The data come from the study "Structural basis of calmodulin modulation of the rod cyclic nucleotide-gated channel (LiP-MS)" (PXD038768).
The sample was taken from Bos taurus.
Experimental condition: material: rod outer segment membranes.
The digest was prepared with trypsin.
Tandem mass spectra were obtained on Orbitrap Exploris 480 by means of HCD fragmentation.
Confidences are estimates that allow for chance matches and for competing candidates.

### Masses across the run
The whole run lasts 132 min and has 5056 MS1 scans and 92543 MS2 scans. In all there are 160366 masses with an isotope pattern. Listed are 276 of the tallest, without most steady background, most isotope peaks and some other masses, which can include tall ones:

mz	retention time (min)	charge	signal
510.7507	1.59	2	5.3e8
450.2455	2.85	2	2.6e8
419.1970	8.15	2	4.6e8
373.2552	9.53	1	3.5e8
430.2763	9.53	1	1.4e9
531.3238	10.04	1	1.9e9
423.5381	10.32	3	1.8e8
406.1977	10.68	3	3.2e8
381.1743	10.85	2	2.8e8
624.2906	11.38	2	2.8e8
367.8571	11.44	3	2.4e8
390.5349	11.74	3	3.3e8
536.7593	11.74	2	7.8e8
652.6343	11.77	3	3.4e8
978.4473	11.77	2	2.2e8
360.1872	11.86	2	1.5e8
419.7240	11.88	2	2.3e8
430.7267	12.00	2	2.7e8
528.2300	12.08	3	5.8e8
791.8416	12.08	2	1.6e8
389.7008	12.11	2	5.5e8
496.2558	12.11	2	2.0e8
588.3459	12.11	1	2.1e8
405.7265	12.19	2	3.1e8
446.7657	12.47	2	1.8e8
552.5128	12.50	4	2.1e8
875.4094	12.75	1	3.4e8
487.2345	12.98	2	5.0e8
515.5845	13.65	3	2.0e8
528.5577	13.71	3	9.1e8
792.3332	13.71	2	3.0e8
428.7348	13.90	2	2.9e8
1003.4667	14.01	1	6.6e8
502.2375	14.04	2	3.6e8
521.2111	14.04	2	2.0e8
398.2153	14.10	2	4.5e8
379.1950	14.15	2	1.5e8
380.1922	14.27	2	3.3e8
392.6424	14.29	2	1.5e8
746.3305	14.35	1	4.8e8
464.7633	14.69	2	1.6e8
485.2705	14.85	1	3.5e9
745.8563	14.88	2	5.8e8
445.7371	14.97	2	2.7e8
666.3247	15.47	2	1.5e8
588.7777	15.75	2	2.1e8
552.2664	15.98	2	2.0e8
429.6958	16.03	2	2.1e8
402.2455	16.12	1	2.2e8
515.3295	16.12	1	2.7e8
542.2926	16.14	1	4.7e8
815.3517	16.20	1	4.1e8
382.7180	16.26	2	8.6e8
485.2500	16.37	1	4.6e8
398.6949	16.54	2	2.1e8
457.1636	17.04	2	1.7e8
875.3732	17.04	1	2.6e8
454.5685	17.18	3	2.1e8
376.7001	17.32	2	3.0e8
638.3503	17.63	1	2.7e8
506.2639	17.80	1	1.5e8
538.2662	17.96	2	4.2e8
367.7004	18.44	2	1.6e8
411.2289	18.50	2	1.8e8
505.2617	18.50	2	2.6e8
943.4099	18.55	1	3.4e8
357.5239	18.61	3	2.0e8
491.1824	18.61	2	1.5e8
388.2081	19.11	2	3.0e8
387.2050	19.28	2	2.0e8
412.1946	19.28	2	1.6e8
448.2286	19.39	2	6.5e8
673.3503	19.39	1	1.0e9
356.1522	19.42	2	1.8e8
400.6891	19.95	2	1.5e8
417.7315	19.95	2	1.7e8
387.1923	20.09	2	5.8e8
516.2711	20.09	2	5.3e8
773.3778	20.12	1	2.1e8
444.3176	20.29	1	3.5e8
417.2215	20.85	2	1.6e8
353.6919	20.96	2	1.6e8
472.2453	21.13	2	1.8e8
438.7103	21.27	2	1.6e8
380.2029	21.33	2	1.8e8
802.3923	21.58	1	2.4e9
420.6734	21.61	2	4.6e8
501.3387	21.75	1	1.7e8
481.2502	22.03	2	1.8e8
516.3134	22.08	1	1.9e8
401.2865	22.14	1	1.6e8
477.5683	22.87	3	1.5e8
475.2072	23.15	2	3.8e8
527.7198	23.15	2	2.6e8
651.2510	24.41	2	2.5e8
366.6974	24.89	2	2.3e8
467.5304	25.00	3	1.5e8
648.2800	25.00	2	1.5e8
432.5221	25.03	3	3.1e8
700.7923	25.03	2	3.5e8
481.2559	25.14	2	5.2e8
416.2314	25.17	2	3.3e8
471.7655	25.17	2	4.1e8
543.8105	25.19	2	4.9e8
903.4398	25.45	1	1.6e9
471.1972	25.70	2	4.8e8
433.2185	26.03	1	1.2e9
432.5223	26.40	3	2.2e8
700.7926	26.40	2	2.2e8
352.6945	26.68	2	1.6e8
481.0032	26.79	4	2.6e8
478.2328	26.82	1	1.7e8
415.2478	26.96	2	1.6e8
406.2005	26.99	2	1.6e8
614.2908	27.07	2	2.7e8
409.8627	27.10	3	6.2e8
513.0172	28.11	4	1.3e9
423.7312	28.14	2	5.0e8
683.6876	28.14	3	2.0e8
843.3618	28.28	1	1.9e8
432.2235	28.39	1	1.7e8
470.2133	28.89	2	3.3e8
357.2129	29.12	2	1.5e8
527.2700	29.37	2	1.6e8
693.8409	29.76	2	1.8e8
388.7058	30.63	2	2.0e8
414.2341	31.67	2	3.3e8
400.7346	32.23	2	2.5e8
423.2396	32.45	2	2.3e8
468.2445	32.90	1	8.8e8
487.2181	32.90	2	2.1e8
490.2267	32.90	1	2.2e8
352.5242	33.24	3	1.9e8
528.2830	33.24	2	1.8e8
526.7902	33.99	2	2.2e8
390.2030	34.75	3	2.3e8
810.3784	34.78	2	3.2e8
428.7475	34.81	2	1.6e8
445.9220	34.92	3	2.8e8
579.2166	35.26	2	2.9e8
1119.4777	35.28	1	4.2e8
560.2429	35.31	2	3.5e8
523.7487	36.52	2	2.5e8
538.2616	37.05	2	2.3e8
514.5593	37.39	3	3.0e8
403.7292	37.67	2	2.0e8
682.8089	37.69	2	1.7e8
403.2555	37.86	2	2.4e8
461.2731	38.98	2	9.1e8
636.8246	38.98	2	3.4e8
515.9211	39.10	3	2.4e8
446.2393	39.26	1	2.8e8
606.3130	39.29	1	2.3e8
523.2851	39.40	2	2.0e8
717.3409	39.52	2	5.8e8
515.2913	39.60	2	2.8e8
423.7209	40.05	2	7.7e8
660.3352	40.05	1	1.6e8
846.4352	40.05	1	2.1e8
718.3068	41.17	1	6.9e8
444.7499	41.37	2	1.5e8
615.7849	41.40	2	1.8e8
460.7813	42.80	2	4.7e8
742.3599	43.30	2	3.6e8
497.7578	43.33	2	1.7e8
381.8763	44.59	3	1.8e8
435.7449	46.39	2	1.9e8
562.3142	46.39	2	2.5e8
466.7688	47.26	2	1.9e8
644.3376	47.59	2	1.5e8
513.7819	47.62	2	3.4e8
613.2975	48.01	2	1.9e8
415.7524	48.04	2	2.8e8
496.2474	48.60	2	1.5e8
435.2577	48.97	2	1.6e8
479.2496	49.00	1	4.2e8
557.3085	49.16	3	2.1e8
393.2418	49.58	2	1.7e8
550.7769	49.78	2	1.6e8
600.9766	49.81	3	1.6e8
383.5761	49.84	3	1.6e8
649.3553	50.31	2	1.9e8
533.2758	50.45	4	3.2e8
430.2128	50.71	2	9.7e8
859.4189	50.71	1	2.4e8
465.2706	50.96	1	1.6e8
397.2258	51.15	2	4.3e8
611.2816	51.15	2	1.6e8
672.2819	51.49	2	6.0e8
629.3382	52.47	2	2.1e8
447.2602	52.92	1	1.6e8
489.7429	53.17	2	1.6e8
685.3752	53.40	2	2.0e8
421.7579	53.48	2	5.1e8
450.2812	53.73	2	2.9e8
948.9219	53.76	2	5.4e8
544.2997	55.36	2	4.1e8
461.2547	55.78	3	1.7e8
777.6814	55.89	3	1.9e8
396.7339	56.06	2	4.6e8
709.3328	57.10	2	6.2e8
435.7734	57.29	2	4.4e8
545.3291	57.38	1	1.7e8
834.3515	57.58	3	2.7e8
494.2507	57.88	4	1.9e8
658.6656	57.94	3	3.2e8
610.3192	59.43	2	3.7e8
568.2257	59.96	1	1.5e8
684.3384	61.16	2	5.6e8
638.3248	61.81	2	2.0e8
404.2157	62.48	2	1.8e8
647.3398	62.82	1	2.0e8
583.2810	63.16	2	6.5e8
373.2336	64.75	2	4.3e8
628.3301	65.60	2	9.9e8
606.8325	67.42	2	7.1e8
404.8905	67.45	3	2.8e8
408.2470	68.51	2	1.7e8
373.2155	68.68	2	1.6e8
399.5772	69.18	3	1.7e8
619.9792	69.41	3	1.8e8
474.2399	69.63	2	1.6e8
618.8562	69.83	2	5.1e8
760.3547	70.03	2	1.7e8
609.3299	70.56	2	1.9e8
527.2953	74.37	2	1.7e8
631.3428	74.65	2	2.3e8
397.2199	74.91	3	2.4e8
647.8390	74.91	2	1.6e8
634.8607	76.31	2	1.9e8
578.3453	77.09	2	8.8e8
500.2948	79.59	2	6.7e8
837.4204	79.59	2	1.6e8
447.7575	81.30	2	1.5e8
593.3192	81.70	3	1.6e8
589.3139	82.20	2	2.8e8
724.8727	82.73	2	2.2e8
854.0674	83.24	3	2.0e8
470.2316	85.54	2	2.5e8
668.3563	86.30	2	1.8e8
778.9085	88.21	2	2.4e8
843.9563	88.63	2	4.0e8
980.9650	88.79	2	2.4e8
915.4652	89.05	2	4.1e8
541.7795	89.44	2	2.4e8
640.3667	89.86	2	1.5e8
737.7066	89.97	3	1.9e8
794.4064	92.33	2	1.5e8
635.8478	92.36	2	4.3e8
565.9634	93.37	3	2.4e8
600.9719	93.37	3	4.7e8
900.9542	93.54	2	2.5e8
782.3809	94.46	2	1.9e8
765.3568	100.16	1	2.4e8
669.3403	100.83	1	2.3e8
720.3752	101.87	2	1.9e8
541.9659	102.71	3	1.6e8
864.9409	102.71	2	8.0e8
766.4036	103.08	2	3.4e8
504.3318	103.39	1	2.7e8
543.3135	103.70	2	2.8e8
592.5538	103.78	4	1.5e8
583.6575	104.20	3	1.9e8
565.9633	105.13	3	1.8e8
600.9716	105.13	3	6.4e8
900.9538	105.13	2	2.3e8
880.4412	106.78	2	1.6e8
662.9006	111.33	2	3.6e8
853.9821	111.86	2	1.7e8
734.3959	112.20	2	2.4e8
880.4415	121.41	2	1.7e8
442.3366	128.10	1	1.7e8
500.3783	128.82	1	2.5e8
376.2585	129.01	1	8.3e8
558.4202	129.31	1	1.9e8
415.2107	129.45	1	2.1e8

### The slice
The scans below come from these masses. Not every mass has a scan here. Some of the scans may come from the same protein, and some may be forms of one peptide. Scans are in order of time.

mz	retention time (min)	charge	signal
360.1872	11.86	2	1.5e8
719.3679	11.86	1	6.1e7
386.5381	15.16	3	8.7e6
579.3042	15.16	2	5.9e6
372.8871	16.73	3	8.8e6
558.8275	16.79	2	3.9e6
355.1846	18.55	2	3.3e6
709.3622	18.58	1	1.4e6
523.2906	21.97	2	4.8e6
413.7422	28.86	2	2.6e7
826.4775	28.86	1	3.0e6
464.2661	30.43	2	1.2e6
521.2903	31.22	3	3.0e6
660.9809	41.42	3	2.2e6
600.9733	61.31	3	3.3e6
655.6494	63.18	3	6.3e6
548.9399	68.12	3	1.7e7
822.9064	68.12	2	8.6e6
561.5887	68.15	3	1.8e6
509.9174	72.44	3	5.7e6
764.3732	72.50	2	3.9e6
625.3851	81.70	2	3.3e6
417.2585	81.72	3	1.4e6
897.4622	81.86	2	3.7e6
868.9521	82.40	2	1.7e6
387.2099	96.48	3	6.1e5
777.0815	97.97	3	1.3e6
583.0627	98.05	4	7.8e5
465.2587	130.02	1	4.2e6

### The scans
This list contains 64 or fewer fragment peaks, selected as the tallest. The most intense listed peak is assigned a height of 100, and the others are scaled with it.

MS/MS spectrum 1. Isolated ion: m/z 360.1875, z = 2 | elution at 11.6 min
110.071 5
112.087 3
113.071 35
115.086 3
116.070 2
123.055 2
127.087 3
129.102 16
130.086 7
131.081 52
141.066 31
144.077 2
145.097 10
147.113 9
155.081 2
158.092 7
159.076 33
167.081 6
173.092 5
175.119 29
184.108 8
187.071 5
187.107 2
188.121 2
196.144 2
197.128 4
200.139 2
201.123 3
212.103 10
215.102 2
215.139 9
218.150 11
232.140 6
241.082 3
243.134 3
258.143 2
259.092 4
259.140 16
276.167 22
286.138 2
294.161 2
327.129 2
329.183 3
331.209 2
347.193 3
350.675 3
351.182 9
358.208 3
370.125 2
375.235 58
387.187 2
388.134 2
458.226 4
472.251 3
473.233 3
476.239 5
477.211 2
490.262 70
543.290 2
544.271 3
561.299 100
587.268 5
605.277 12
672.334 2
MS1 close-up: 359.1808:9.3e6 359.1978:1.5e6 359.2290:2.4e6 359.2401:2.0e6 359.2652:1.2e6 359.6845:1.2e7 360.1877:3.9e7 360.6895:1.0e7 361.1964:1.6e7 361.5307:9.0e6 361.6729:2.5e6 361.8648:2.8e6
Peaks accounted for: 175.119 (y1 +R), 276.167 (y2 +T), 375.235 (y3 +V), 490.262 (y4 +D), 561.299 (y5 +A), 159.076 (b2 +GT), 158.092 (y1-NH3), 259.140 (y2-NH3), 358.208 (y3-NH3), 472.251 (y4-H2O), 473.233 (y4-NH3), 543.290 (y5-H2O), 544.271 (y5-NH3), 141.066 (b2-H2O), 212.103 (b3-H2O), 327.129 (b4-H2O), 131.081 (a2), 351.182 (precursor-H2O++), 145.097 (internal-TA-CO), 155.081 (internal-TA-H2O), 173.092 (internal-TA), 187.071 (internal-AD), 187.107 (internal-DV-CO), 201.123 (internal-VT), 215.102 (internal-DV), 286.138 (internal-ADV), 387.187 (internal-TADV), 112.087 (imm(R-NH3))
First choice: GTADVTR (secure)
Source protein: Solute carrier family 2, facilitated glucose transporter member 1 (SLC2A1, P27674)

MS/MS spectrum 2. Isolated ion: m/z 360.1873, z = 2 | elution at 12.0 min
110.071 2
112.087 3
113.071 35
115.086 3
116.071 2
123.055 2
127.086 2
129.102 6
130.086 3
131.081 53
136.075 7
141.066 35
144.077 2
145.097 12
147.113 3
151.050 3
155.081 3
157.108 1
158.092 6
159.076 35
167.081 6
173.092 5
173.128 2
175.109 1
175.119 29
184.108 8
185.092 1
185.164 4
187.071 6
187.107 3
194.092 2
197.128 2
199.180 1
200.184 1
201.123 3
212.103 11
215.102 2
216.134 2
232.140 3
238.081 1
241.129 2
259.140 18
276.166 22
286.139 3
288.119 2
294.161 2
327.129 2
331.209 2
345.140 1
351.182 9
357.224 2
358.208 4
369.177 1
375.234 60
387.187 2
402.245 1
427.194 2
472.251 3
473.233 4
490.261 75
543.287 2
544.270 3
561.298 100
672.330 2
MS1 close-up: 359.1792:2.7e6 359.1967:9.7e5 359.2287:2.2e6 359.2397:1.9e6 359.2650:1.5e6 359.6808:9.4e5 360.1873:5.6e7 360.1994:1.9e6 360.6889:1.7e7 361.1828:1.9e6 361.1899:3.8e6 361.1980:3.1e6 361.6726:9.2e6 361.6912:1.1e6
Same precursor as scan 1 and at about the same time. Recurring here: that scan's b2, y1, y2, y3, y4 and y5.
Peaks accounted for: 175.119 (y1 +R), 276.166 (y2 +T), 375.234 (y3 +V), 490.261 (y4 +D), 561.298 (y5 +A), 159.076 (b2 +GT), 345.140 (b4 +AD), 157.108 (y1-H2O), 158.092 (y1-NH3), 259.140 (y2-NH3), 357.224 (y3-H2O), 358.208 (y3-NH3), 472.251 (y4-H2O), 473.233 (y4-NH3), 543.287 (y5-H2O), 544.270 (y5-NH3), 141.066 (b2-H2O), 212.103 (b3-H2O), 327.129 (b4-H2O), 131.081 (a2), 351.182 (precursor-H2O++), 145.097 (internal-TA-CO), 155.081 (internal-TA-H2O), 173.092 (internal-TA), 173.128 (internal-VT-CO), 187.071 (internal-AD), 187.107 (internal-DV-CO), 201.123 (internal-VT), 215.102 (internal-DV), 286.139 (internal-ADV), 288.119 (internal-TAD), 387.187 (internal-TADV), 112.087 (imm(R-NH3))
First choice: GTADVTR (secure)
Source protein: Solute carrier family 2, facilitated glucose transporter member 1 (SLC2A1, P27674)

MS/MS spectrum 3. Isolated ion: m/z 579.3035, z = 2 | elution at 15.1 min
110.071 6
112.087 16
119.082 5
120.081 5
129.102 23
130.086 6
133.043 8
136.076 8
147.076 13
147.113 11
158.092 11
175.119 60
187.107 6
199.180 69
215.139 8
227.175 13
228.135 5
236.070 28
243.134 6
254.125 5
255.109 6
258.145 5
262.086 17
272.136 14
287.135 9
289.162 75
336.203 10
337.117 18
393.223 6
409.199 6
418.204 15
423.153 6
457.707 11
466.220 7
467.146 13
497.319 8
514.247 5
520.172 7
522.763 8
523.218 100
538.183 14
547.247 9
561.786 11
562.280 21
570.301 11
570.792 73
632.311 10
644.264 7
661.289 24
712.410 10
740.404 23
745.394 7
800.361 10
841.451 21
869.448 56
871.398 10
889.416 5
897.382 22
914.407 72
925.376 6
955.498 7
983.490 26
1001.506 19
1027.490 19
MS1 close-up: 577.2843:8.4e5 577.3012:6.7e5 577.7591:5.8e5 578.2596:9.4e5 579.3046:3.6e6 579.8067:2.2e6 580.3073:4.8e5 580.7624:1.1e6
Peaks accounted for: 175.119 (y1 +R), 289.162 (y2 +N), 418.204 (y3 +E), 547.247 (y4 +E), 661.289 (y5 +N), 409.199 (y6++ +R), 466.220 (y7++ +N), 522.763 (y8++ +I), 227.175 (b2 +LI), 497.319 (b4 +NR), 740.404 (b6 +NE), 869.448 (b7 +E), 983.490 (b8 +N), 158.092 (y1-NH3), 272.136 (y2-NH3), 644.264 (y5-NH3), 800.361 (y6-NH3), 914.407 (y7-NH3), 457.707 (y7-NH3++), 1027.490 (y8-NH3), 514.247 (y8-NH3++), 199.180 (a2), 712.410 (a6), 841.451 (a7), 955.498 (a8), 570.301 (precursor-H2O++), 570.792 (precursor-NH3++), 228.135 (internal-IN), 112.087 (imm(R-NH3))
First choice: LINRNEENR (secure)
Source protein: Solute carrier family 2, facilitated glucose transporter member 1 (SLC2A1, P27674)

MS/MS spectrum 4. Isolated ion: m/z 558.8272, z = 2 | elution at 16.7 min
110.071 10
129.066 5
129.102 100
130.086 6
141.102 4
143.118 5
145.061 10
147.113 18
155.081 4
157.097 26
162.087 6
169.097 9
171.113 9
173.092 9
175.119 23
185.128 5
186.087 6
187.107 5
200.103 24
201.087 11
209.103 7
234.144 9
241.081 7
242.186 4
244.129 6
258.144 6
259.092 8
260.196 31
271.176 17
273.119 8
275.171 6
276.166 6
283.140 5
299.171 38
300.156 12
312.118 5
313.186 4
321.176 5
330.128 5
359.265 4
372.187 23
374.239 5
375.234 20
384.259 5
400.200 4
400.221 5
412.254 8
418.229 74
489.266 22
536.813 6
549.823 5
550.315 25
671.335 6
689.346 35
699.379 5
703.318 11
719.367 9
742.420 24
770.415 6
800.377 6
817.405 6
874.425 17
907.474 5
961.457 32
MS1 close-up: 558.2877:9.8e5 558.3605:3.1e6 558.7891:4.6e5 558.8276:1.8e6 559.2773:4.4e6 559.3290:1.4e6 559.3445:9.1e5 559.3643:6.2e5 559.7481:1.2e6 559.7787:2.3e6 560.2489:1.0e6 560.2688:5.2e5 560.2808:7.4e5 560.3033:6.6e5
Against scan 1, the neutral mass is about 397.28 Da heavier. Recurring here: scan 1's y1, y2 and y3.
Peaks accounted for: 175.119 (y1 +R), 276.166 (y2 +T), 375.234 (y3 +V), 719.367 (y7), 242.186 (b2 +KL), 742.420 (b7), 549.823 (precursor-H2O++), 550.315 (precursor-NH3++)
First choice: KLRGTADVTR (probable)
Source protein: Solute carrier family 2, facilitated glucose transporter member 1 (SLC2A1, P27674)
Probably mixed in: GVSGQEAAPSSK [z=2] - 147.113 (y1), 157.097 (b2), 234.144 (y2), 244.129 (b3), 321.176 (y3), 418.229 (y4), 489.266 (y5), 689.346 (y7), 817.405 (y8), 874.425 (y9), 961.457 (y10)

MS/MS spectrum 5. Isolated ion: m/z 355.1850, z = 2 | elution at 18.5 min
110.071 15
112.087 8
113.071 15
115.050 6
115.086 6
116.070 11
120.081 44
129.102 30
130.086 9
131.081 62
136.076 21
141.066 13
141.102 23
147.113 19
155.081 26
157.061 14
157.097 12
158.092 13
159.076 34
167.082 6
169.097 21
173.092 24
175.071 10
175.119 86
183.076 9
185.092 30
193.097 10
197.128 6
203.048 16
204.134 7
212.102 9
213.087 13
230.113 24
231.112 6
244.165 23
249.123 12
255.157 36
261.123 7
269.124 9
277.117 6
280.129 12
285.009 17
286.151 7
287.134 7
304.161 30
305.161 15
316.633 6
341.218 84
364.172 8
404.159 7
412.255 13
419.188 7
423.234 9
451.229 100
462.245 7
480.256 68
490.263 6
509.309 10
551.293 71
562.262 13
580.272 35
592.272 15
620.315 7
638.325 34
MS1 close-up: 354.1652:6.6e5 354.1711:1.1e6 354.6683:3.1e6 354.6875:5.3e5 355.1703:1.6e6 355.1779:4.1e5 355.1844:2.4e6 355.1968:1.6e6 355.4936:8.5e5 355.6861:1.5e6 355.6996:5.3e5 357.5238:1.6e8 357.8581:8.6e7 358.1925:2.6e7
Peaks accounted for: 175.119 (y1 +R), 423.234 (y3 +TF), 480.256 (y4 +G), 551.293 (y5 +A), 638.325 (y6 +S), 159.076 (b2 +AS), 230.113 (b3 +A), 287.134 (b4 +G), 158.092 (y1-NH3), 305.161 (y2-NH3), 462.245 (y4-H2O), 620.315 (y6-H2O), 141.066 (b2-H2O), 212.102 (b3-H2O), 269.124 (b4-H2O), 131.081 (a2), 112.087 (imm(R-NH3)), 120.081 (imm(F))
First choice: ASAGTFR (secure)
Source protein: Synaptoporin (SYNPR, A0A3Q1LRR0)

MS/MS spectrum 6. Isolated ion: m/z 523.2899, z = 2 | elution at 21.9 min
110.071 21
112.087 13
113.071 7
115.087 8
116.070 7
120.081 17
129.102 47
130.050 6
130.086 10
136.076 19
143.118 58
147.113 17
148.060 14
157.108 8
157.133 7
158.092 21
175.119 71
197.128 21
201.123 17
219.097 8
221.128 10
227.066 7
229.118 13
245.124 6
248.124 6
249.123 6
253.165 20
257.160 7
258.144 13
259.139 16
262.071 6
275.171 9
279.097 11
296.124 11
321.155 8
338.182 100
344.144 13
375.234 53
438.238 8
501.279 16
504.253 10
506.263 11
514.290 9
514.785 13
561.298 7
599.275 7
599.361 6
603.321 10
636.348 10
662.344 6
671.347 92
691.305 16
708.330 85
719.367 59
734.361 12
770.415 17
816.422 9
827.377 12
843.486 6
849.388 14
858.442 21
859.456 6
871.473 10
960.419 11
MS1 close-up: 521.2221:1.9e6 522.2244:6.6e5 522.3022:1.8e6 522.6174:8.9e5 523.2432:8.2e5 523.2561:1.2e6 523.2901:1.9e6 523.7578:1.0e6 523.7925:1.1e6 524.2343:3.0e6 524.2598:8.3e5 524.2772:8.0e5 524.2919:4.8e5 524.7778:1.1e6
Relative to scan 4, this peptide measures about 71.07 Da lighter. Recurring here: scan 4's y1, y3 and y7. Shifted by that mass: that scan's b7 to 671.347 (b6 here).
Peaks accounted for: 175.119 (y1 +R), 375.234 (y3 +VT), 561.298 (y5 +AD), 662.344 (y6 +T), 719.367 (y7 +G), 438.238 (y8++ +R), 671.347 (b6), 770.415 (b7 +V), 157.108 (y1-H2O), 158.092 (y1-NH3), 259.139 (y2-NH3), 858.442 (y8-NH3), 143.118 (a1), 514.290 (precursor-H2O++), 112.087 (imm(R-NH3))
First choice: [Carbamidomethyl]-LRGTADVTR (probable)
Source protein: Solute carrier family 2, facilitated glucose transporter member 1 (SLC2A1, P27674)

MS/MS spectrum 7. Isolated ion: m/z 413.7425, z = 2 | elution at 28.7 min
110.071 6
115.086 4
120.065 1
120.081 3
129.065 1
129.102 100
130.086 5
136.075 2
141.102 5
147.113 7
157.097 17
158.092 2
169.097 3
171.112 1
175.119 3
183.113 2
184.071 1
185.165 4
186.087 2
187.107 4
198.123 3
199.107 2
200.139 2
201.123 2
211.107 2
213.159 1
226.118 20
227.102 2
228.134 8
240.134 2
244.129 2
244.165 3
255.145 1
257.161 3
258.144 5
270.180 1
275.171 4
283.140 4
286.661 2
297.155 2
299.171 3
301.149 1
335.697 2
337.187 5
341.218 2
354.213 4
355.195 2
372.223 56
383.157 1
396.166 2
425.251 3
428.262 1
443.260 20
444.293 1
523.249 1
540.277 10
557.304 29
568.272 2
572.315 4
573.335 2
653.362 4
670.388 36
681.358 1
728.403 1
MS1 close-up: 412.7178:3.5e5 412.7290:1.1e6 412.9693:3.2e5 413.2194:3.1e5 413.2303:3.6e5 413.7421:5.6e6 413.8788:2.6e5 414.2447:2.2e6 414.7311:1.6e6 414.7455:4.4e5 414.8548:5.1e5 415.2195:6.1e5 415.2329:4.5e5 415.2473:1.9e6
Peaks accounted for: 147.113 (y1 +K), 275.171 (y2 +Q), 372.223 (y3 +P), 443.260 (y4 +A), 557.304 (y5 +N), 670.388 (y6 +I), 335.697 (y6++), 157.097 (b2 +GV), 270.180 (b3 +I), 130.086 (y1-NH3), 257.161 (y2-H2O), 258.144 (y2-NH3), 354.213 (y3-H2O), 355.195 (y3-NH3), 425.251 (y4-H2O), 540.277 (y5-NH3), 653.362 (y6-NH3), 129.102 (a2), 141.102 (internal-AP-CO), 158.092 (internal-NA-CO), 169.097 (internal-AP), 185.165 (internal-VI-CO), 186.087 (internal-NA), 198.123 (internal-PQ-CO), 200.139 (internal-IN-CO), 213.159 (internal-VI), 226.118 (internal-PQ), 228.134 (internal-IN), 283.140 (internal-NAP), 297.155 (internal-APQ), 299.171 (internal-INA)
First choice: GVINAPQK (secure)
Source protein: Solute carrier family 2, facilitated glucose transporter member 1 (SLC2A1, P27674) (or a close relative)

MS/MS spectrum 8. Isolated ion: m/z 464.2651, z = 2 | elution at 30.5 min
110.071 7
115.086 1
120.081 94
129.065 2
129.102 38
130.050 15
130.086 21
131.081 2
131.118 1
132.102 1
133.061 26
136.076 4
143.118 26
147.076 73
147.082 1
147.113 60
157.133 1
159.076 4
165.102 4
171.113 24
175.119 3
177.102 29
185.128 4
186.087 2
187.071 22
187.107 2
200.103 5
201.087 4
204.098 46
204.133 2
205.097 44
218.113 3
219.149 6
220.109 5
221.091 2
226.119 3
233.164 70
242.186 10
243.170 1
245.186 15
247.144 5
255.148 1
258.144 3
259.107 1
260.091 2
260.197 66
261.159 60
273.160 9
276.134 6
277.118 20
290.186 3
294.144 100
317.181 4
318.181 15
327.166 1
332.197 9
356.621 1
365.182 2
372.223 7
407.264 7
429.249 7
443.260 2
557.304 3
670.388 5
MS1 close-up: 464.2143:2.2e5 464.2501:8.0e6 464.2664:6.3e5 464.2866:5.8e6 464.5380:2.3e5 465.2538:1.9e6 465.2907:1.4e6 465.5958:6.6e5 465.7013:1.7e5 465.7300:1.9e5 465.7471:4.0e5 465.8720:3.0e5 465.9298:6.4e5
Relative to scan 7, the neutral mass is about 101.05 Da heavier. The peaks in common include scan 7's y1, y3, y4, y5 and y6. Moved by the same mass: that scan's b2 to 258.144 (b3 here).
Peaks accounted for: 147.113 (y1 +K), 372.223 (y3 +PQ), 443.260 (y4 +A), 557.304 (y5 +N), 670.388 (y6 +I), 159.076 (b2 +TG), 258.144 (b3 +V), 129.102 (y1-H2O), 130.086 (y1-NH3), 131.081 (a2)
First choice: TGVINAPQK (favoured)
Source protein: Solute carrier family 2, facilitated glucose transporter member 1 (SLC2A1, P27674), if the peptide is right

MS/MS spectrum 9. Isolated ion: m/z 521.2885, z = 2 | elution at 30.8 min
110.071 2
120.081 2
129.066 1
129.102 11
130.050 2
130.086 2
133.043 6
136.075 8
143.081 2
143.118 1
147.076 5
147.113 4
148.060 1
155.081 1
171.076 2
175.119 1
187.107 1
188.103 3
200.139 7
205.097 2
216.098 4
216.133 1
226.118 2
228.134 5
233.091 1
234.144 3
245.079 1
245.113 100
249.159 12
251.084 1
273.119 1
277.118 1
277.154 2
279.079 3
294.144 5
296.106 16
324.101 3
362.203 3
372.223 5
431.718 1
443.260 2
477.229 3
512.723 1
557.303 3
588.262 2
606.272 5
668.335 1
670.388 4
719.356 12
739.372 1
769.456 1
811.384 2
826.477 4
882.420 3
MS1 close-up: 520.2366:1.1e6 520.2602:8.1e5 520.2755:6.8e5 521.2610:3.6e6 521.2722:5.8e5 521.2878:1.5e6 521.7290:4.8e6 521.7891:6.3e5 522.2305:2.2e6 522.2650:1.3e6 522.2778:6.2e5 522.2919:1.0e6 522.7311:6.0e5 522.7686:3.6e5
Compared with scan 7, this peptide measures about 215.09 Da heavier. Recurring here: scan 7's y1, y3, y4, y5 and y6.
Peaks accounted for: 147.113 (y1 +K), 372.223 (y3 +PQ), 443.260 (y4 +A), 557.303 (y5 +N), 670.388 (y6 +I), 769.456 (y7 +V), 826.477 (y8 +G), 216.098 (b2 +NT), 273.119 (b3 +G), 129.102 (y1-H2O), 130.086 (y1-NH3), 188.103 (a2)
First choice: NTGVINAPQK (probable)
Source protein: Solute carrier family 2, facilitated glucose transporter member 1 (SLC2A1, P27674)

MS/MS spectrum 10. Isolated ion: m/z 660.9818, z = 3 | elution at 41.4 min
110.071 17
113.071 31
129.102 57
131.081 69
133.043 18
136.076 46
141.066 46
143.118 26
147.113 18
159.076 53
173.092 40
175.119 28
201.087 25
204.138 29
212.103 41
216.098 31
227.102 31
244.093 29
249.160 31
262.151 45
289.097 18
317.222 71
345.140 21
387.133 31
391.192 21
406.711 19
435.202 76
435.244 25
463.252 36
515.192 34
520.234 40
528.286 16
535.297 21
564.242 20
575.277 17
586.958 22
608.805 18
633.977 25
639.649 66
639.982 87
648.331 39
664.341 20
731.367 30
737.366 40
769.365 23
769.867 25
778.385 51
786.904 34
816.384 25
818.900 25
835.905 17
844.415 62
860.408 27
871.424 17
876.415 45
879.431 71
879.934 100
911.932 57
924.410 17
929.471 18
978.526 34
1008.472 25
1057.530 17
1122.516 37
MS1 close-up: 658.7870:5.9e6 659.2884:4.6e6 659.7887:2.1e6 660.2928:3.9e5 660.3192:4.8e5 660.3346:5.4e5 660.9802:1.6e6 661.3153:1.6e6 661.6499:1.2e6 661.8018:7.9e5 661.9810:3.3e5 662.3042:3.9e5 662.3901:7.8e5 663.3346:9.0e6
Compared with scan 2, the neutral mass is about 1261.56 Da heavier. Shared peaks include scan 2's b2, b4 and y1.
Peaks accounted for: 175.119 (y1 +R), 262.151 (y2 +S), 391.192 (y3 +E), 520.234 (y4 +E), 648.331 (y5 +K), 924.410 (y7 +EM[Oxidation]), 769.365 (y12++), 818.900 (y13++ +V), 876.415 (y14++ +D), 911.932 (y15++ +A), 159.076 (b2 +GT), 345.140 (b4 +AD), 816.384 (b8), 929.471 (b9 +L), 1057.530 (b10 +Q), 731.367 (y6-CH4SO), 860.408 (y7-CH4SO), 737.366 (y12-CH4SO++), 786.904 (y13-CH4SO++), 844.415 (y14-CH4SO++), 879.934 (y15-CH4SO++), 141.066 (b2-H2O), 212.103 (b3-H2O), 131.081 (a2), 639.649 (precursor-CH4SO+++), 639.982 (precursor-CH4SO+++ isotope), 769.867 (y12++ isotope)
First choice: GTADVTRDLQEM[Oxidation]KEESR (secure)
Source protein: Solute carrier family 2, facilitated glucose transporter member 1 (SLC2A1, P27674)

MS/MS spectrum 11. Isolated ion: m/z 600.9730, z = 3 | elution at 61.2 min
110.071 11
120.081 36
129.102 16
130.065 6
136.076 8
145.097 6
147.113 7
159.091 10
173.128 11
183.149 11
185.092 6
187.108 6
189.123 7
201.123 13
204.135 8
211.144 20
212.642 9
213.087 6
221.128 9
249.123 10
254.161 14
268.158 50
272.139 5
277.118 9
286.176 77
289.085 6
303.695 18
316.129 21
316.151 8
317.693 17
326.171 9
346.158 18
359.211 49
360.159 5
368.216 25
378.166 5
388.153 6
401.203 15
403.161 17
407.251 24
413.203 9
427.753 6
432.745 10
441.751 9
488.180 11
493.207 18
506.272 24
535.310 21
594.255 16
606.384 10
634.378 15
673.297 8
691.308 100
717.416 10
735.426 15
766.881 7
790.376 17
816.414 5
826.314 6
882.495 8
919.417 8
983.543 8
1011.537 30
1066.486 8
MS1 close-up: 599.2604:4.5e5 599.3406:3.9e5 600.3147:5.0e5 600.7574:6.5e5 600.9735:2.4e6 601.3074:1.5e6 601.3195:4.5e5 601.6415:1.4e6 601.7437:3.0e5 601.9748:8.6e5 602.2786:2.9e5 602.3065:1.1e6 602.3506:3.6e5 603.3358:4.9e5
Peaks accounted for: 147.113 (y1 +K), 204.135 (y2 +G), 493.207 (y4 +C[Carbamidomethyl]E), 594.255 (y5 +T), 691.308 (y6 +P), 346.158 (y6++), 790.376 (y7 +V), 919.417 (y8 +E), 1066.486 (y9 +F), 407.251 (b3 +RLH), 535.310 (b4 +Q), 268.158 (b4++), 634.378 (b5 +V), 317.693 (b5++), 735.426 (b6 +T), 368.216 (b6++), 882.495 (b7 +F), 441.751 (b7++), 1011.537 (b8 +E), 506.272 (b8++), 129.102 (y1-H2O), 187.108 (y2-NH3), 316.151 (y3-NH3), 673.297 (y6-H2O), 717.416 (b6-H2O), 359.211 (b6-H2O++), 432.745 (b7-H2O++), 606.384 (a5), 983.543 (a8), 173.128 (internal-VT-CO), 201.123 (internal-VT), 221.128 (internal-TF-CO), 249.123 (internal-TF), 277.118 (internal-FE), 326.171 (internal-EVP), 378.166 (internal-TFE), 488.180 (internal-PTC[Carbamidomethyl]E), 110.071 (imm(H)), 120.081 (imm(F))
First choice: RLHQVTFEVPTC[Carbamidomethyl]EGK (secure)
Source protein: Synaptoporin (SYNPR, A0A3Q1LRR0)

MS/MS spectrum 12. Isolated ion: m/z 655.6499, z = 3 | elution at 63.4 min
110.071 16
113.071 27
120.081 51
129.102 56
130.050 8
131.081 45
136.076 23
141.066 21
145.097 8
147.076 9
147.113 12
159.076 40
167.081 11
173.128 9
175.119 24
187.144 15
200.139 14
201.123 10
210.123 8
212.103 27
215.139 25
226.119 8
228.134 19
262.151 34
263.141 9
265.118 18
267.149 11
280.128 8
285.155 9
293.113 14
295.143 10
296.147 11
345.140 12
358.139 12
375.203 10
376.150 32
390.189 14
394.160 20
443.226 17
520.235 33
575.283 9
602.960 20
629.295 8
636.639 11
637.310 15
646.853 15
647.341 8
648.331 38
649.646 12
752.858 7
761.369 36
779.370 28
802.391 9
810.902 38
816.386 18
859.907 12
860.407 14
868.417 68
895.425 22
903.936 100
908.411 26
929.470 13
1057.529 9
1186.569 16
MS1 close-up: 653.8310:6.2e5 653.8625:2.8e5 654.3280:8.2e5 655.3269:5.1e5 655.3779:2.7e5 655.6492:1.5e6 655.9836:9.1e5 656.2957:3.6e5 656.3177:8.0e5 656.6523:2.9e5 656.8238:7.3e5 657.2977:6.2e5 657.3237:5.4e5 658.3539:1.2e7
Relative to scan 10, the neutral mass is about 16.00 Da lighter. Shared peaks include that scan's b4, b8, b9, b10, y1, y2, y4 and y5. Shifted by that mass, divided by the ion's charge: that scan's y7 to 908.411, y12++ to 761.369, y13++ to 810.902, y14++ to 868.417, y15++ to 903.936.
Peaks accounted for: 175.119 (y1 +R), 262.151 (y2 +S), 520.235 (y4 +EE), 648.331 (y5 +K), 779.370 (y6 +M), 390.189 (y6++), 908.411 (y7 +E), 575.283 (y9++ +LQ), 761.369 (y12++ +TRD), 810.902 (y13++ +V), 868.417 (y14++ +D), 903.936 (y15++ +A), 602.960 (y15+++), 636.639 (y16+++ +T), 159.076 (b2 +GT), 345.140 (b4 +AD), 816.386 (b8), 929.470 (b9 +L), 1057.529 (b10 +Q), 1186.569 (b11 +E), 752.858 (y12-NH3++), 802.391 (y13-NH3++), 859.907 (y14-NH3++), 895.425 (y15-NH3++), 141.066 (b2-H2O), 212.103 (b3-H2O), 131.081 (a2), 649.646 (precursor-H2O+++), 173.128 (internal-VT-CO), 201.123 (internal-VT), 860.407 (y14-NH3++ isotope)
First choice: GTADVTRDLQEMKEESR (secure)
Source protein: Solute carrier family 2, facilitated glucose transporter member 1 (SLC2A1, P27674)

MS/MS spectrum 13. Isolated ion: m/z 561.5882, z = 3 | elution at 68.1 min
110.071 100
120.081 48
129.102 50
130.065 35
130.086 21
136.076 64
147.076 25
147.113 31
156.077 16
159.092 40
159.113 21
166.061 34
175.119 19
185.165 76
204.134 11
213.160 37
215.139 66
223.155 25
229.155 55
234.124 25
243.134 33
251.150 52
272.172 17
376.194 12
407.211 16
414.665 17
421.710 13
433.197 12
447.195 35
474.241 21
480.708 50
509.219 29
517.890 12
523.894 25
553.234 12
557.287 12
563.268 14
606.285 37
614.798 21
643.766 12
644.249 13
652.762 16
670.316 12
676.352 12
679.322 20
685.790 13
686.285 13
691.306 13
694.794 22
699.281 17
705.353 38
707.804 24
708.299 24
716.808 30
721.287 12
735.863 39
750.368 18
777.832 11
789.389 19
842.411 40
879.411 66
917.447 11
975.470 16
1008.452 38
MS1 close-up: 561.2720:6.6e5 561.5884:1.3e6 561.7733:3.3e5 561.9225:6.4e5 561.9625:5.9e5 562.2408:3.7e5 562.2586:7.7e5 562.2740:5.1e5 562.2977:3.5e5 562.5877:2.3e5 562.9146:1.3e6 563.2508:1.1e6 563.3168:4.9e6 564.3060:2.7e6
Peaks accounted for: 147.113 (y1 +K), 204.134 (y2 +G), 691.306 (y6), 716.808 (y12++), 523.894 (y13+++ +H), 251.150 (b2 +LH), 447.195 (b7++), 129.102 (y1-H2O), 130.086 (y1-NH3), 707.804 (y12-H2O++), 708.299 (y12-NH3++), 223.155 (a2), 110.071 (imm(H)), 120.081 (imm(F))
First choice: LHQVTFEVPTC[Carbamidomethyl]EGK, carrying a calcium ion in place of two protons (+37.947 Da) at an undetermined site (uncertain)
Source protein: Synaptoporin (SYNPR, A0A3Q1LRR0), if the peptide is right

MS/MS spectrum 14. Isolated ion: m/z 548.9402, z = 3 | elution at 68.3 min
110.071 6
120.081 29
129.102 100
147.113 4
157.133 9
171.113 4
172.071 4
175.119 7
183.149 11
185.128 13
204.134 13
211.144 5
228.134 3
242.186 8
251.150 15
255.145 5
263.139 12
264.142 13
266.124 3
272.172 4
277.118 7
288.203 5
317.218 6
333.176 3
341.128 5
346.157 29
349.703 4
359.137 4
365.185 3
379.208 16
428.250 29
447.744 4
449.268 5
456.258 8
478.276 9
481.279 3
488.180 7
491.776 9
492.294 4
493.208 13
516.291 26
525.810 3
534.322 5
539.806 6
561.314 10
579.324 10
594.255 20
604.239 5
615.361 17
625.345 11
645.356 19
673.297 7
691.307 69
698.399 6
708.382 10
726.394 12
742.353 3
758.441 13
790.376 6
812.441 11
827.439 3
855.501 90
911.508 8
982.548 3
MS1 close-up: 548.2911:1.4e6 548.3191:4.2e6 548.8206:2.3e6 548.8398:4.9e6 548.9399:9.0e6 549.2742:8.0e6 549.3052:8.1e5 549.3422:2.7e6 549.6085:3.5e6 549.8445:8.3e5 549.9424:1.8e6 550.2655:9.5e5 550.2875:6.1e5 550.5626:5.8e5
Relative to scan 11, the neutral mass is about 156.10 Da lighter. Recurring here: scan 11's y1, y2, y4, y5, y6, y6++ and y7. Shifted by that mass: scan 11's b3 to 251.150 (b2 here), b4 to 379.208 (b3 here), b5 to 478.276 (b4 here), b6 to 579.324 (b5 here), b7 to 726.394 (b6 here).
Peaks accounted for: 147.113 (y1 +K), 204.134 (y2 +G), 333.176 (y3 +E), 493.208 (y4 +C[Carbamidomethyl]), 594.255 (y5 +T), 691.307 (y6 +P), 346.157 (y6++), 790.376 (y7 +V), 251.150 (b2 +LH), 379.208 (b3 +Q), 478.276 (b4 +V), 579.324 (b5 +T), 726.394 (b6 +F), 129.102 (y1-H2O), 673.297 (y6-H2O), 561.314 (b5-H2O), 708.382 (b6-H2O), 698.399 (a6), 341.128 (internal-PTC[Carbamidomethyl]-H2O), 359.137 (internal-PTC[Carbamidomethyl]), 488.180 (internal-PTC[Carbamidomethyl]E), 110.071 (imm(H)), 120.081 (imm(F))
First choice: LHQVTFEVPTC[Carbamidomethyl]EGK (secure)
Source protein: Synaptoporin (SYNPR, A0A3Q1LRR0)

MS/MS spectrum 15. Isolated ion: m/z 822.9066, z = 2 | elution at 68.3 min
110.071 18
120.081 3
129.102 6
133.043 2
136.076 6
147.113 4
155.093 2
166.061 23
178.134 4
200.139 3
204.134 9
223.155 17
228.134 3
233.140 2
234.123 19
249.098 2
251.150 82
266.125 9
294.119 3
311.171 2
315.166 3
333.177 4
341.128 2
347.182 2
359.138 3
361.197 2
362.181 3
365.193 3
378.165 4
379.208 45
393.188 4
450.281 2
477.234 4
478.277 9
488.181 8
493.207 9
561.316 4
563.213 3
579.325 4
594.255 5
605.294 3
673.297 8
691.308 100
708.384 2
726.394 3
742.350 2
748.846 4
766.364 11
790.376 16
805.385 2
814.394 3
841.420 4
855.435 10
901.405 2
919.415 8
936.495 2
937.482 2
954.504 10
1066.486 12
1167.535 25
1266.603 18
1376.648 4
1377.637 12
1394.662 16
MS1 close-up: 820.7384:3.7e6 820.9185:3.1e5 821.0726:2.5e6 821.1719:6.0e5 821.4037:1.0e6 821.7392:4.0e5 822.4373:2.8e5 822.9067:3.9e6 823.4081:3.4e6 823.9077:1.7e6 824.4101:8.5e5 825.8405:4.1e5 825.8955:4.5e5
Same neutral mass as scan 14, in a different charge state and at about the same time. The peaks in common include that scan's b6, y1, y2, y3, y4, y5, y6 and y7.
Peaks accounted for: 147.113 (y1 +K), 204.134 (y2 +G), 333.177 (y3 +E), 493.207 (y4 +C[Carbamidomethyl]), 594.255 (y5 +T), 691.308 (y6 +P), 790.376 (y7 +V), 919.415 (y8 +E), 1066.486 (y9 +F), 1167.535 (y10 +T), 1266.603 (y11 +V), 1394.662 (y12 +Q), 766.364 (y13++ +H), 251.150 (b2 +LH), 379.208 (b3 +Q), 478.277 (b4 +V), 579.325 (b5 +T), 726.394 (b6 +F), 855.435 (b7 +E), 954.504 (b8 +V), 129.102 (y1-H2O), 315.166 (y3-H2O), 673.297 (y6-H2O), 901.405 (y8-H2O), 1376.648 (y12-H2O), 1377.637 (y12-NH3), 233.140 (b2-H2O), 361.197 (b3-H2O), 362.181 (b3-NH3), 561.316 (b5-H2O), 708.384 (b6-H2O), 936.495 (b8-H2O), 937.482 (b8-NH3), 223.155 (a2), 450.281 (a4), 814.394 (precursor-NH3++), 200.139 (internal-QV-CO), 228.134 (internal-QV), 266.125 (internal-HQ), 341.128 (internal-PTC[Carbamidomethyl]-H2O), 359.138 (internal-PTC[Carbamidomethyl]), 365.193 (internal-HQV), 378.165 (internal-TFE), 477.234 (internal-VTFE), 488.181 (internal-PTC[Carbamidomethyl]E), 110.071 (imm(H)), 120.081 (imm(F)), 133.043 (imm(C(cam)))
First choice: LHQVTFEVPTC[Carbamidomethyl]EGK (secure)
Source protein: Synaptoporin (SYNPR, A0A3Q1LRR0)

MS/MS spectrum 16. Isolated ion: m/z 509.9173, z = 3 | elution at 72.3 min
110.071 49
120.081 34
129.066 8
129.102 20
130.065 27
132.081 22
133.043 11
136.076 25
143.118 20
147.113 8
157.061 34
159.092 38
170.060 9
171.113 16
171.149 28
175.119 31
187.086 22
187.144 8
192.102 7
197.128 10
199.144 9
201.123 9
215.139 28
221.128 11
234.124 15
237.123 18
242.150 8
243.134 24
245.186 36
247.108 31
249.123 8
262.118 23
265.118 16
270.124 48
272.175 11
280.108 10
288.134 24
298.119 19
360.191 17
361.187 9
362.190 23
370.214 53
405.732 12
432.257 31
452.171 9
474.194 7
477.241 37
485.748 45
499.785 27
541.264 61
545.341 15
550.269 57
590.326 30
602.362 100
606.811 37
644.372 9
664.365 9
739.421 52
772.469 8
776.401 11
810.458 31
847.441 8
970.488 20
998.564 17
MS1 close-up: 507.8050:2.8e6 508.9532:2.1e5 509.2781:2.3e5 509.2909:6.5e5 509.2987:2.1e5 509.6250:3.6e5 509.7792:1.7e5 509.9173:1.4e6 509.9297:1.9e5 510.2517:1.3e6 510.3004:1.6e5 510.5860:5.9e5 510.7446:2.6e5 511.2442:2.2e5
Peaks accounted for: 175.119 (y1 +R), 432.257 (y4 +GSI), 545.341 (y5 +I), 602.362 (y6 +G), 739.421 (y7 +H), 370.214 (y7++), 810.458 (y8 +A), 405.732 (y8++), 970.488 (y9 +C[Carbamidomethyl]), 485.748 (y9++), 550.269 (y10++ +E), 606.811 (y11++ +I), 541.264 (y10-H2O++), 298.119 (b2-H2O), 288.134 (a2), 143.118 (internal-GI-CO), 171.113 (internal-GI), 201.123 (internal-SI), 215.139 (internal-IE-CO), 243.134 (internal-IE), 110.071 (imm(H)), 133.043 (imm(C(cam))), 159.092 (imm(W))
First choice: EWIEC[Carbamidomethyl]AHGIGSIR (secure)
Source protein: NADH dehydrogenase [ubiquinone] iron-sulfur protein 5 (NDUFS5, Q02379)

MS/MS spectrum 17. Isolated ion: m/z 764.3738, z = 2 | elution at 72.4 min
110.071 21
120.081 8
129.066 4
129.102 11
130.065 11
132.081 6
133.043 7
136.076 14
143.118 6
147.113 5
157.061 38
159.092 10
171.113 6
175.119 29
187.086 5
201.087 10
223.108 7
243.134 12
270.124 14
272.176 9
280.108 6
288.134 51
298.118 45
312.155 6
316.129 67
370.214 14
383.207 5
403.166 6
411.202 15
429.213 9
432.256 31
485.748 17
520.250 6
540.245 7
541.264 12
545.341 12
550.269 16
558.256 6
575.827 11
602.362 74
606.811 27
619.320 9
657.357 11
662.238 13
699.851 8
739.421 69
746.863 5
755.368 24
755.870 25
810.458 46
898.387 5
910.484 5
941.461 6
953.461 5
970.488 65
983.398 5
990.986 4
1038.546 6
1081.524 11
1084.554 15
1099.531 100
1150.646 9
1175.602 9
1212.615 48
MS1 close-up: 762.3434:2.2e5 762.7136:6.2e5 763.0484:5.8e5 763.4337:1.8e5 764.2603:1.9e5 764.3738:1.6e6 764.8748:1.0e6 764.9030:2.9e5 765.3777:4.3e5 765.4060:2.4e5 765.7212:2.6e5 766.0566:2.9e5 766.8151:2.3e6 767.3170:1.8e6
The same neutral mass as scan 16, in a different charge state and at about the same time. Shared peaks include scan 16's y6, y7, y7++, y8, y9, y9++, y10++ and y11++.
Peaks accounted for: 175.119 (y1 +R), 432.256 (y4 +GSI), 545.341 (y5 +I), 602.362 (y6 +G), 739.421 (y7 +H), 370.214 (y7++), 810.458 (y8 +A), 970.488 (y9 +C[Carbamidomethyl]), 485.748 (y9++), 1099.531 (y10 +E), 550.269 (y10++), 1212.615 (y11 +I), 606.811 (y11++), 699.851 (y12++ +W), 316.129 (b2 +EW), 429.213 (b3 +I), 558.256 (b4 +E), 983.398 (b8), 953.461 (y9-NH3), 1081.524 (y10-H2O), 541.264 (y10-H2O++), 298.118 (b2-H2O), 411.202 (b3-H2O), 540.245 (b4-H2O), 288.134 (a2), 755.368 (precursor-H2O++), 143.118 (internal-GI-CO), 171.113 (internal-GI), 243.134 (internal-IE), 403.166 (internal-IEC[Carbamidomethyl]), 110.071 (imm(H)), 133.043 (imm(C(cam))), 159.092 (imm(W)), 755.870 (precursor-H2O++ isotope)
First choice: EWIEC[Carbamidomethyl]AHGIGSIR (secure)
Source protein: NADH dehydrogenase [ubiquinone] iron-sulfur protein 5 (NDUFS5, Q02379)

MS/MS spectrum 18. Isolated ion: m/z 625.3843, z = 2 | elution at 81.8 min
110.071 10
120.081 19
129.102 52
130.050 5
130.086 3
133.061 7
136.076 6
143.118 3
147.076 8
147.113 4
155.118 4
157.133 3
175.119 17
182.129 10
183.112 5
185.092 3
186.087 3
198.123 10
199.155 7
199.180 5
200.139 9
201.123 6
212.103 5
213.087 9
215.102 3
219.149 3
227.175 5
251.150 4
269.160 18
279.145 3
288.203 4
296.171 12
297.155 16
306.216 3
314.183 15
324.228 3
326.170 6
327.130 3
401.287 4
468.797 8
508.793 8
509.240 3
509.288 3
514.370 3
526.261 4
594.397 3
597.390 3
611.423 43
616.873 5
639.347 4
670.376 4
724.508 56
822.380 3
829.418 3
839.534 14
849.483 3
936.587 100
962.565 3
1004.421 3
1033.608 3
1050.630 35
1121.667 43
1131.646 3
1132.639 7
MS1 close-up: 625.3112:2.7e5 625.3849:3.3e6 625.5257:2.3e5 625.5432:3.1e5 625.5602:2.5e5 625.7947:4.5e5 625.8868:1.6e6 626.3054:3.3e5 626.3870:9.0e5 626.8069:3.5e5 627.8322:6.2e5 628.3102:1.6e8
Peaks accounted for: 175.119 (y1 +R), 288.203 (y2 +I), 401.287 (y3 +L), 514.370 (y4 +I), 611.423 (y5 +P), 306.216 (y5++), 724.508 (y6 +L), 839.534 (y7 +D), 936.587 (y8 +P), 468.797 (y8++), 1050.630 (y9 +N), 1121.667 (y10 +A), 200.139 (b2 +KA), 314.183 (b3 +N), 526.261 (b5 +PD), 639.347 (b6 +L), 849.483 (b8 +PI), 962.565 (b9 +L), 594.397 (y5-NH3), 1033.608 (y9-NH3), 182.129 (b2-H2O), 183.112 (b2-NH3), 296.171 (b3-H2O), 297.155 (b3-NH3), 509.240 (b5-NH3), 616.873 (precursor-NH3++), 185.092 (internal-PD-CO), 186.087 (internal-AN), 199.180 (internal-IL-CO), 212.103 (internal-NP), 213.087 (internal-PD), 227.175 (internal-IL), 324.228 (internal-LPI), 326.170 (internal-PDL), 327.130 (internal-NPD)
First choice: KANPDLPILIR (secure)
Source protein: NADH dehydrogenase [ubiquinone] 1 alpha subcomplex subunit 2 (NDUFA2, Q02370)

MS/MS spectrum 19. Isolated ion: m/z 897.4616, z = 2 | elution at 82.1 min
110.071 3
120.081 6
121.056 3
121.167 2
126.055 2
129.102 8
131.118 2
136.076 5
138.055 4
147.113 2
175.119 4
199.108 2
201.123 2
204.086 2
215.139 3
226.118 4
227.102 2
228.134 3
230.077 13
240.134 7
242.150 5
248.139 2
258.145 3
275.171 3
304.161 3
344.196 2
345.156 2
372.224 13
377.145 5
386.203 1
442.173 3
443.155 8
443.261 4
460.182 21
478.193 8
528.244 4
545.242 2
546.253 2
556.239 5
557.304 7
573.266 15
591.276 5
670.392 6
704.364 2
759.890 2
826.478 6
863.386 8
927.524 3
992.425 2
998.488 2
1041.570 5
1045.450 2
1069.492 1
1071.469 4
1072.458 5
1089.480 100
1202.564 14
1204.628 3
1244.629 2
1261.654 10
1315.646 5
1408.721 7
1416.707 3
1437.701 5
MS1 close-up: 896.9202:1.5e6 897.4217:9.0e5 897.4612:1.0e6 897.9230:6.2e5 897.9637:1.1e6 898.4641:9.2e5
Against scan 9, the neutral mass is about 752.35 Da heavier. Shared peaks include scan 9's y1, y3, y4, y5, y6 and y8.
Peaks accounted for: 147.113 (y1 +K), 275.171 (y2 +Q), 372.224 (y3 +P), 443.261 (y4 +A), 557.304 (y5 +N), 670.392 (y6 +I), 826.478 (y8 +GV), 927.524 (y9 +T), 1041.570 (y10 +N), 1204.628 (y11 +Y), 1261.654 (y12 +G), 1408.721 (y13 +F), 258.145 (b3 +GSL), 386.203 (b4 +Q), 129.102 (y1-H2O), 1244.629 (y12-NH3), 759.890 (y14-H2O++), 240.134 (b3-H2O), 573.266 (b6-NH3), 120.081 (imm(F)), 136.076 (imm(Y))
First choice: GSLQFGYNTGVINAPQK (secure)
Source protein: Solute carrier family 2, facilitated glucose transporter member 1 (SLC2A1, P27674)

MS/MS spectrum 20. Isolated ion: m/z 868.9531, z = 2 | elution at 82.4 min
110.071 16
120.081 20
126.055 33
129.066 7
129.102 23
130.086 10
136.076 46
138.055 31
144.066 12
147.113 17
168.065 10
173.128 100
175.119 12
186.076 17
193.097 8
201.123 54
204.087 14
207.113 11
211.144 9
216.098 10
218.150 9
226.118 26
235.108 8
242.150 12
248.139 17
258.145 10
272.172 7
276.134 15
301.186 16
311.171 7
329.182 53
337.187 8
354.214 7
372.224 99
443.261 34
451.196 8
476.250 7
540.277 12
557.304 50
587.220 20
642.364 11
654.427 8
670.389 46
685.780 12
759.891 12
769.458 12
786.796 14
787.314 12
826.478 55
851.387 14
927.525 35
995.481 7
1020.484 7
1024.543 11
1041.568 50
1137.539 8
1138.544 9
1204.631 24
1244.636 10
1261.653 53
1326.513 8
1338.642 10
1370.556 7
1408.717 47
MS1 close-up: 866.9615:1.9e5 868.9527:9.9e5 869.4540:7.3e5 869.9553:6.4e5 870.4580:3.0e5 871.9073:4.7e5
Compared with scan 19, this peptide measures about 57.02 Da lighter. Shared peaks include scan 19's y5, y6, y8, y9, y10, y11, y12 and y13. Shifted by that mass: scan 19's b3 to 201.123 (b2 here), b4 to 329.182 (b3 here).
Peaks accounted for: 147.113 (y1 +K), 372.224 (y3 +PQ), 443.261 (y4 +A), 557.304 (y5 +N), 670.389 (y6 +I), 769.458 (y7 +V), 826.478 (y8 +G), 927.525 (y9 +T), 1041.568 (y10 +N), 1204.631 (y11 +Y), 1261.653 (y12 +G), 1408.717 (y13 +F), 201.123 (b2 +SL), 329.182 (b3 +Q), 476.250 (b4 +F), 129.102 (y1-H2O), 130.086 (y1-NH3), 258.145 (y2-NH3), 354.214 (y3-H2O), 540.277 (y5-NH3), 1024.543 (y10-NH3), 1244.636 (y12-NH3), 759.891 (y14-H2O++), 311.171 (b3-H2O), 173.128 (a2), 301.186 (a3), 216.098 (internal-NT), 226.118 (internal-PQ), 242.150 (internal-LQ), 248.139 (internal-QF-CO), 276.134 (internal-QF), 120.081 (imm(F)), 136.076 (imm(Y))
First choice: SLQFGYNTGVINAPQK (secure)
Source protein: Solute carrier family 2, facilitated glucose transporter member 1 (SLC2A1, P27674)

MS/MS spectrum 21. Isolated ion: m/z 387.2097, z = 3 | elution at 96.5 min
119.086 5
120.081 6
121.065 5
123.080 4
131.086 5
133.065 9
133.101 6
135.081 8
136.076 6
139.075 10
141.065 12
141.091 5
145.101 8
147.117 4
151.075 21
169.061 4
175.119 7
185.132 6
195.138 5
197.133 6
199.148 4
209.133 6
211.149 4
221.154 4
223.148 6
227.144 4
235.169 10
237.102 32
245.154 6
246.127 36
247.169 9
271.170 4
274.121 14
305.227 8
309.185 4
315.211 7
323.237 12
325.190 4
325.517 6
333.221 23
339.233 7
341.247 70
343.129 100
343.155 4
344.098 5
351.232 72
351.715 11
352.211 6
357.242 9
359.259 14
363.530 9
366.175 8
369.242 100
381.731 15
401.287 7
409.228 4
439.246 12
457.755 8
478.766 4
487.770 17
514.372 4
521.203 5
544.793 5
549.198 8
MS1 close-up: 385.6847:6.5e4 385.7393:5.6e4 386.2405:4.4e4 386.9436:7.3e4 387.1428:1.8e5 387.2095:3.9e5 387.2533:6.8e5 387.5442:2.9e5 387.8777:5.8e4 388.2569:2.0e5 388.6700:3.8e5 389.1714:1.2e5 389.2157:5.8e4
Peaks accounted for: 175.119 (y1 +R), 401.287 (y3 +LI), 514.372 (y4 +I), 439.246 (y7++ +D[Cation:Ca]LP), 487.770 (y8++ +P), 325.517 (y8+++), 544.793 (y9++ +N), 363.530 (y9+++), 549.198 (b5), 478.766 (y8-H2O++), 169.061 (b2-NH3), 521.203 (a5)
First choice: ANPDLPILIR with a calcium ion in place of two protons (+37.947 Da) (unlocalised) (uncertain)
Source protein: NADH dehydrogenase [ubiquinone] 1 alpha subcomplex subunit 2 (NDUFA2, Q02370), if the peptide is right

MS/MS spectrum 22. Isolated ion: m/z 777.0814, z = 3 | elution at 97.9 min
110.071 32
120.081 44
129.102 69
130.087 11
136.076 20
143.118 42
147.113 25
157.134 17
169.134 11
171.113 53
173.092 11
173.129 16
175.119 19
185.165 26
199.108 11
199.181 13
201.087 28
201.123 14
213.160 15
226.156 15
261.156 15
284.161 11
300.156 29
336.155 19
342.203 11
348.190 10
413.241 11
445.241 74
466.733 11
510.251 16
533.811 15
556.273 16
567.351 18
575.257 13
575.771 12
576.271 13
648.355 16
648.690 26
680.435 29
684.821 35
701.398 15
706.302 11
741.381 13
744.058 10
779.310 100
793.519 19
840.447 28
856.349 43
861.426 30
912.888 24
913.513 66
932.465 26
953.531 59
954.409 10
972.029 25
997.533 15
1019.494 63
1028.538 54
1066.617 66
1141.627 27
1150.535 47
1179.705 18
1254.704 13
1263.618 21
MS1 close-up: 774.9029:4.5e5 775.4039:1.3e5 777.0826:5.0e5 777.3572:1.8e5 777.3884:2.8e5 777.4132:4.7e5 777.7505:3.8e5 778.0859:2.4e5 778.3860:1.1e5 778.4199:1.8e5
Peaks accounted for: 147.113 (y1 +K), 261.156 (y2 +N), 348.190 (y3 +S), 445.241 (y4 +P), 701.398 (y6 +KQ), 861.426 (y7 +C[Carbamidomethyl]), 932.465 (y8 +A), 466.733 (y8++), 1019.494 (y9 +S), 510.251 (y9++), 1150.535 (y10 +M), 575.771 (y10++), 1263.618 (y11 +L), 972.029 (y17++), 744.058 (y20+++ +ATD), 171.113 (b2 +VA), 741.381 (b7), 840.447 (b8 +V), 953.531 (b9 +L), 1066.617 (b10 +L), 533.811 (b10++), 1179.705 (b11 +L), 129.102 (y1-H2O), 130.087 (y1-NH3), 556.273 (y5-NH3), 143.118 (a2), 173.092 (internal-AT), 185.165 (internal-VL-CO), 213.160 (internal-VL), 226.156 (internal-PK), 342.203 (internal-EVL), 567.351 (internal-PKEVL), 680.435 (internal-PKEVLL), 576.271 (y10++ isotope)
First choice: VATDPKEVLLLMSAC[Carbamidomethyl]KQPSNK (secure)
Source protein: Synaptoporin (SYNPR, A0A3Q1LRR0)

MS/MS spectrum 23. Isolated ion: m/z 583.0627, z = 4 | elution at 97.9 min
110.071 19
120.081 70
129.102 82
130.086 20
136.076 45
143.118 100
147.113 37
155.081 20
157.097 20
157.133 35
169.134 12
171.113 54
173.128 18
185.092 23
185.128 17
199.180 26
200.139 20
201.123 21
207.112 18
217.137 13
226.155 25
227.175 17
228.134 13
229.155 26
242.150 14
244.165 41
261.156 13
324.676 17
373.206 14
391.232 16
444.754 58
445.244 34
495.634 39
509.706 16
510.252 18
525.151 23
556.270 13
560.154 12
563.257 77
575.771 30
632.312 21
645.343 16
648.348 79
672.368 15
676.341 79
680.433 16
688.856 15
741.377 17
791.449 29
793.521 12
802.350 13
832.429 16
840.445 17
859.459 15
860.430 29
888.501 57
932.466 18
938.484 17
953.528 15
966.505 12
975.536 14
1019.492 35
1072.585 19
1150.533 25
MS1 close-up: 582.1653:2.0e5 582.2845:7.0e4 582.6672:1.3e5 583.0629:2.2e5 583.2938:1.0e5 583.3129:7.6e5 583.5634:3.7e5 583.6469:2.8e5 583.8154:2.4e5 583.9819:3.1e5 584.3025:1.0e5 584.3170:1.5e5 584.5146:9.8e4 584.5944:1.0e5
Same neutral mass as scan 22, at another charge and at about the same time. Shared peaks include scan 22's y1, y2, y4, y8, y9, y9++, y10 and y10++.
Peaks accounted for: 147.113 (y1 +K), 261.156 (y2 +N), 445.244 (y4 +PS), 932.466 (y8), 1019.492 (y9 +S), 510.252 (y9++), 1150.533 (y10 +M), 575.771 (y10++), 632.312 (y11++ +L), 688.856 (y12++ +L), 859.459 (y15++ +EVL), 648.348 (y17+++ +PK), 171.113 (b2 +VA), 741.377 (b7), 840.445 (b8 +V), 953.528 (b9 +L), 129.102 (y1-H2O), 130.086 (y1-NH3), 556.270 (y5-NH3), 143.118 (a2), 244.165 (a3), 680.433 (internal-PKEVLL)
First choice: VATDPKEVLLLMSAC[Carbamidomethyl]KQPSNK (secure)
Source protein: Synaptoporin (SYNPR, A0A3Q1LRR0)

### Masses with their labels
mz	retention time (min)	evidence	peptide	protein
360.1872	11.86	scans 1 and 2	GTADVTR	SLC2A1
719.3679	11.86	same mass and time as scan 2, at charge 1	GTADVTR	SLC2A1
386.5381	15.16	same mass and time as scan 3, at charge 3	LINRNEENR	SLC2A1
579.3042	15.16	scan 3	LINRNEENR	SLC2A1
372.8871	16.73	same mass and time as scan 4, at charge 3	KLRGTADVTR	SLC2A1
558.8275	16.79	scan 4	KLRGTADVTR	SLC2A1
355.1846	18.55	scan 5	ASAGTFR	SYNPR
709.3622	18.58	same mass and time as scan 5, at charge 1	ASAGTFR	SYNPR
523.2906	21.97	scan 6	[Carbamidomethyl]-LRGTADVTR	SLC2A1
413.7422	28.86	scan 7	GVINAPQK	SLC2A1 (or a close relative)
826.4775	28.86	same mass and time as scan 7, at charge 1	GVINAPQK	SLC2A1 (or a close relative)
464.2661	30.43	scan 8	TGVINAPQK (uncertain)	SLC2A1, if the peptide is right
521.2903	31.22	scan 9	NTGVINAPQK	SLC2A1
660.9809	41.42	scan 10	GTADVTRDLQEM[Oxidation]KEESR	SLC2A1
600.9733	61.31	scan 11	RLHQVTFEVPTC[Carbamidomethyl]EGK	SYNPR
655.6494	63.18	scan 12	GTADVTRDLQEMKEESR	SLC2A1
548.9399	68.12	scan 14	LHQVTFEVPTC[Carbamidomethyl]EGK	SYNPR
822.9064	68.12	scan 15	LHQVTFEVPTC[Carbamidomethyl]EGK	SYNPR
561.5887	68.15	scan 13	LHQVTFEVPTC[Carbamidomethyl]EGK plus a calcium ion in place of two protons (+37.947 Da), site not determined (only a guess)	SYNPR, if the peptide is right
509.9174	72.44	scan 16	EWIEC[Carbamidomethyl]AHGIGSIR	NDUFS5
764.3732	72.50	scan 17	EWIEC[Carbamidomethyl]AHGIGSIR	NDUFS5
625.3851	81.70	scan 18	KANPDLPILIR	NDUFA2
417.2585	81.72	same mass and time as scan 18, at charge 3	KANPDLPILIR	NDUFA2
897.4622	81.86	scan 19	GSLQFGYNTGVINAPQK	SLC2A1
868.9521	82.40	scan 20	SLQFGYNTGVINAPQK	SLC2A1
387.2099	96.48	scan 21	ANPDLPILIR with a calcium ion in place of two protons (+37.947 Da) (unlocalised) (only a guess)	NDUFA2, if the peptide is right
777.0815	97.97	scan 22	VATDPKEVLLLMSAC[Carbamidomethyl]KQPSNK	SYNPR
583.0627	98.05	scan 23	VATDPKEVLLLMSAC[Carbamidomethyl]KQPSNK	SYNPR
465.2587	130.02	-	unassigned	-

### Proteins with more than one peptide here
- Scans 1, 2, 3, 4, 6, 7, 9, 10, 12, 19 and 20: 9 peptides of Solute carrier family 2, facilitated glucose transporter member 1 (SLC2A1, P27674). These scans cover residues 22-38, 215-223 and 230-249 of its 492 residues. 1 of the peptides could also come from a close relative. Scan 8 may belong here too.
- Scans 5, 11, 14, 15, 22 and 23: 4 peptides of Synaptoporin (SYNPR, A0A3Q1LRR0). These scans cover residues 8-14, 70-84 and 164-184 of its 285 residues. Scan 13 may belong here too.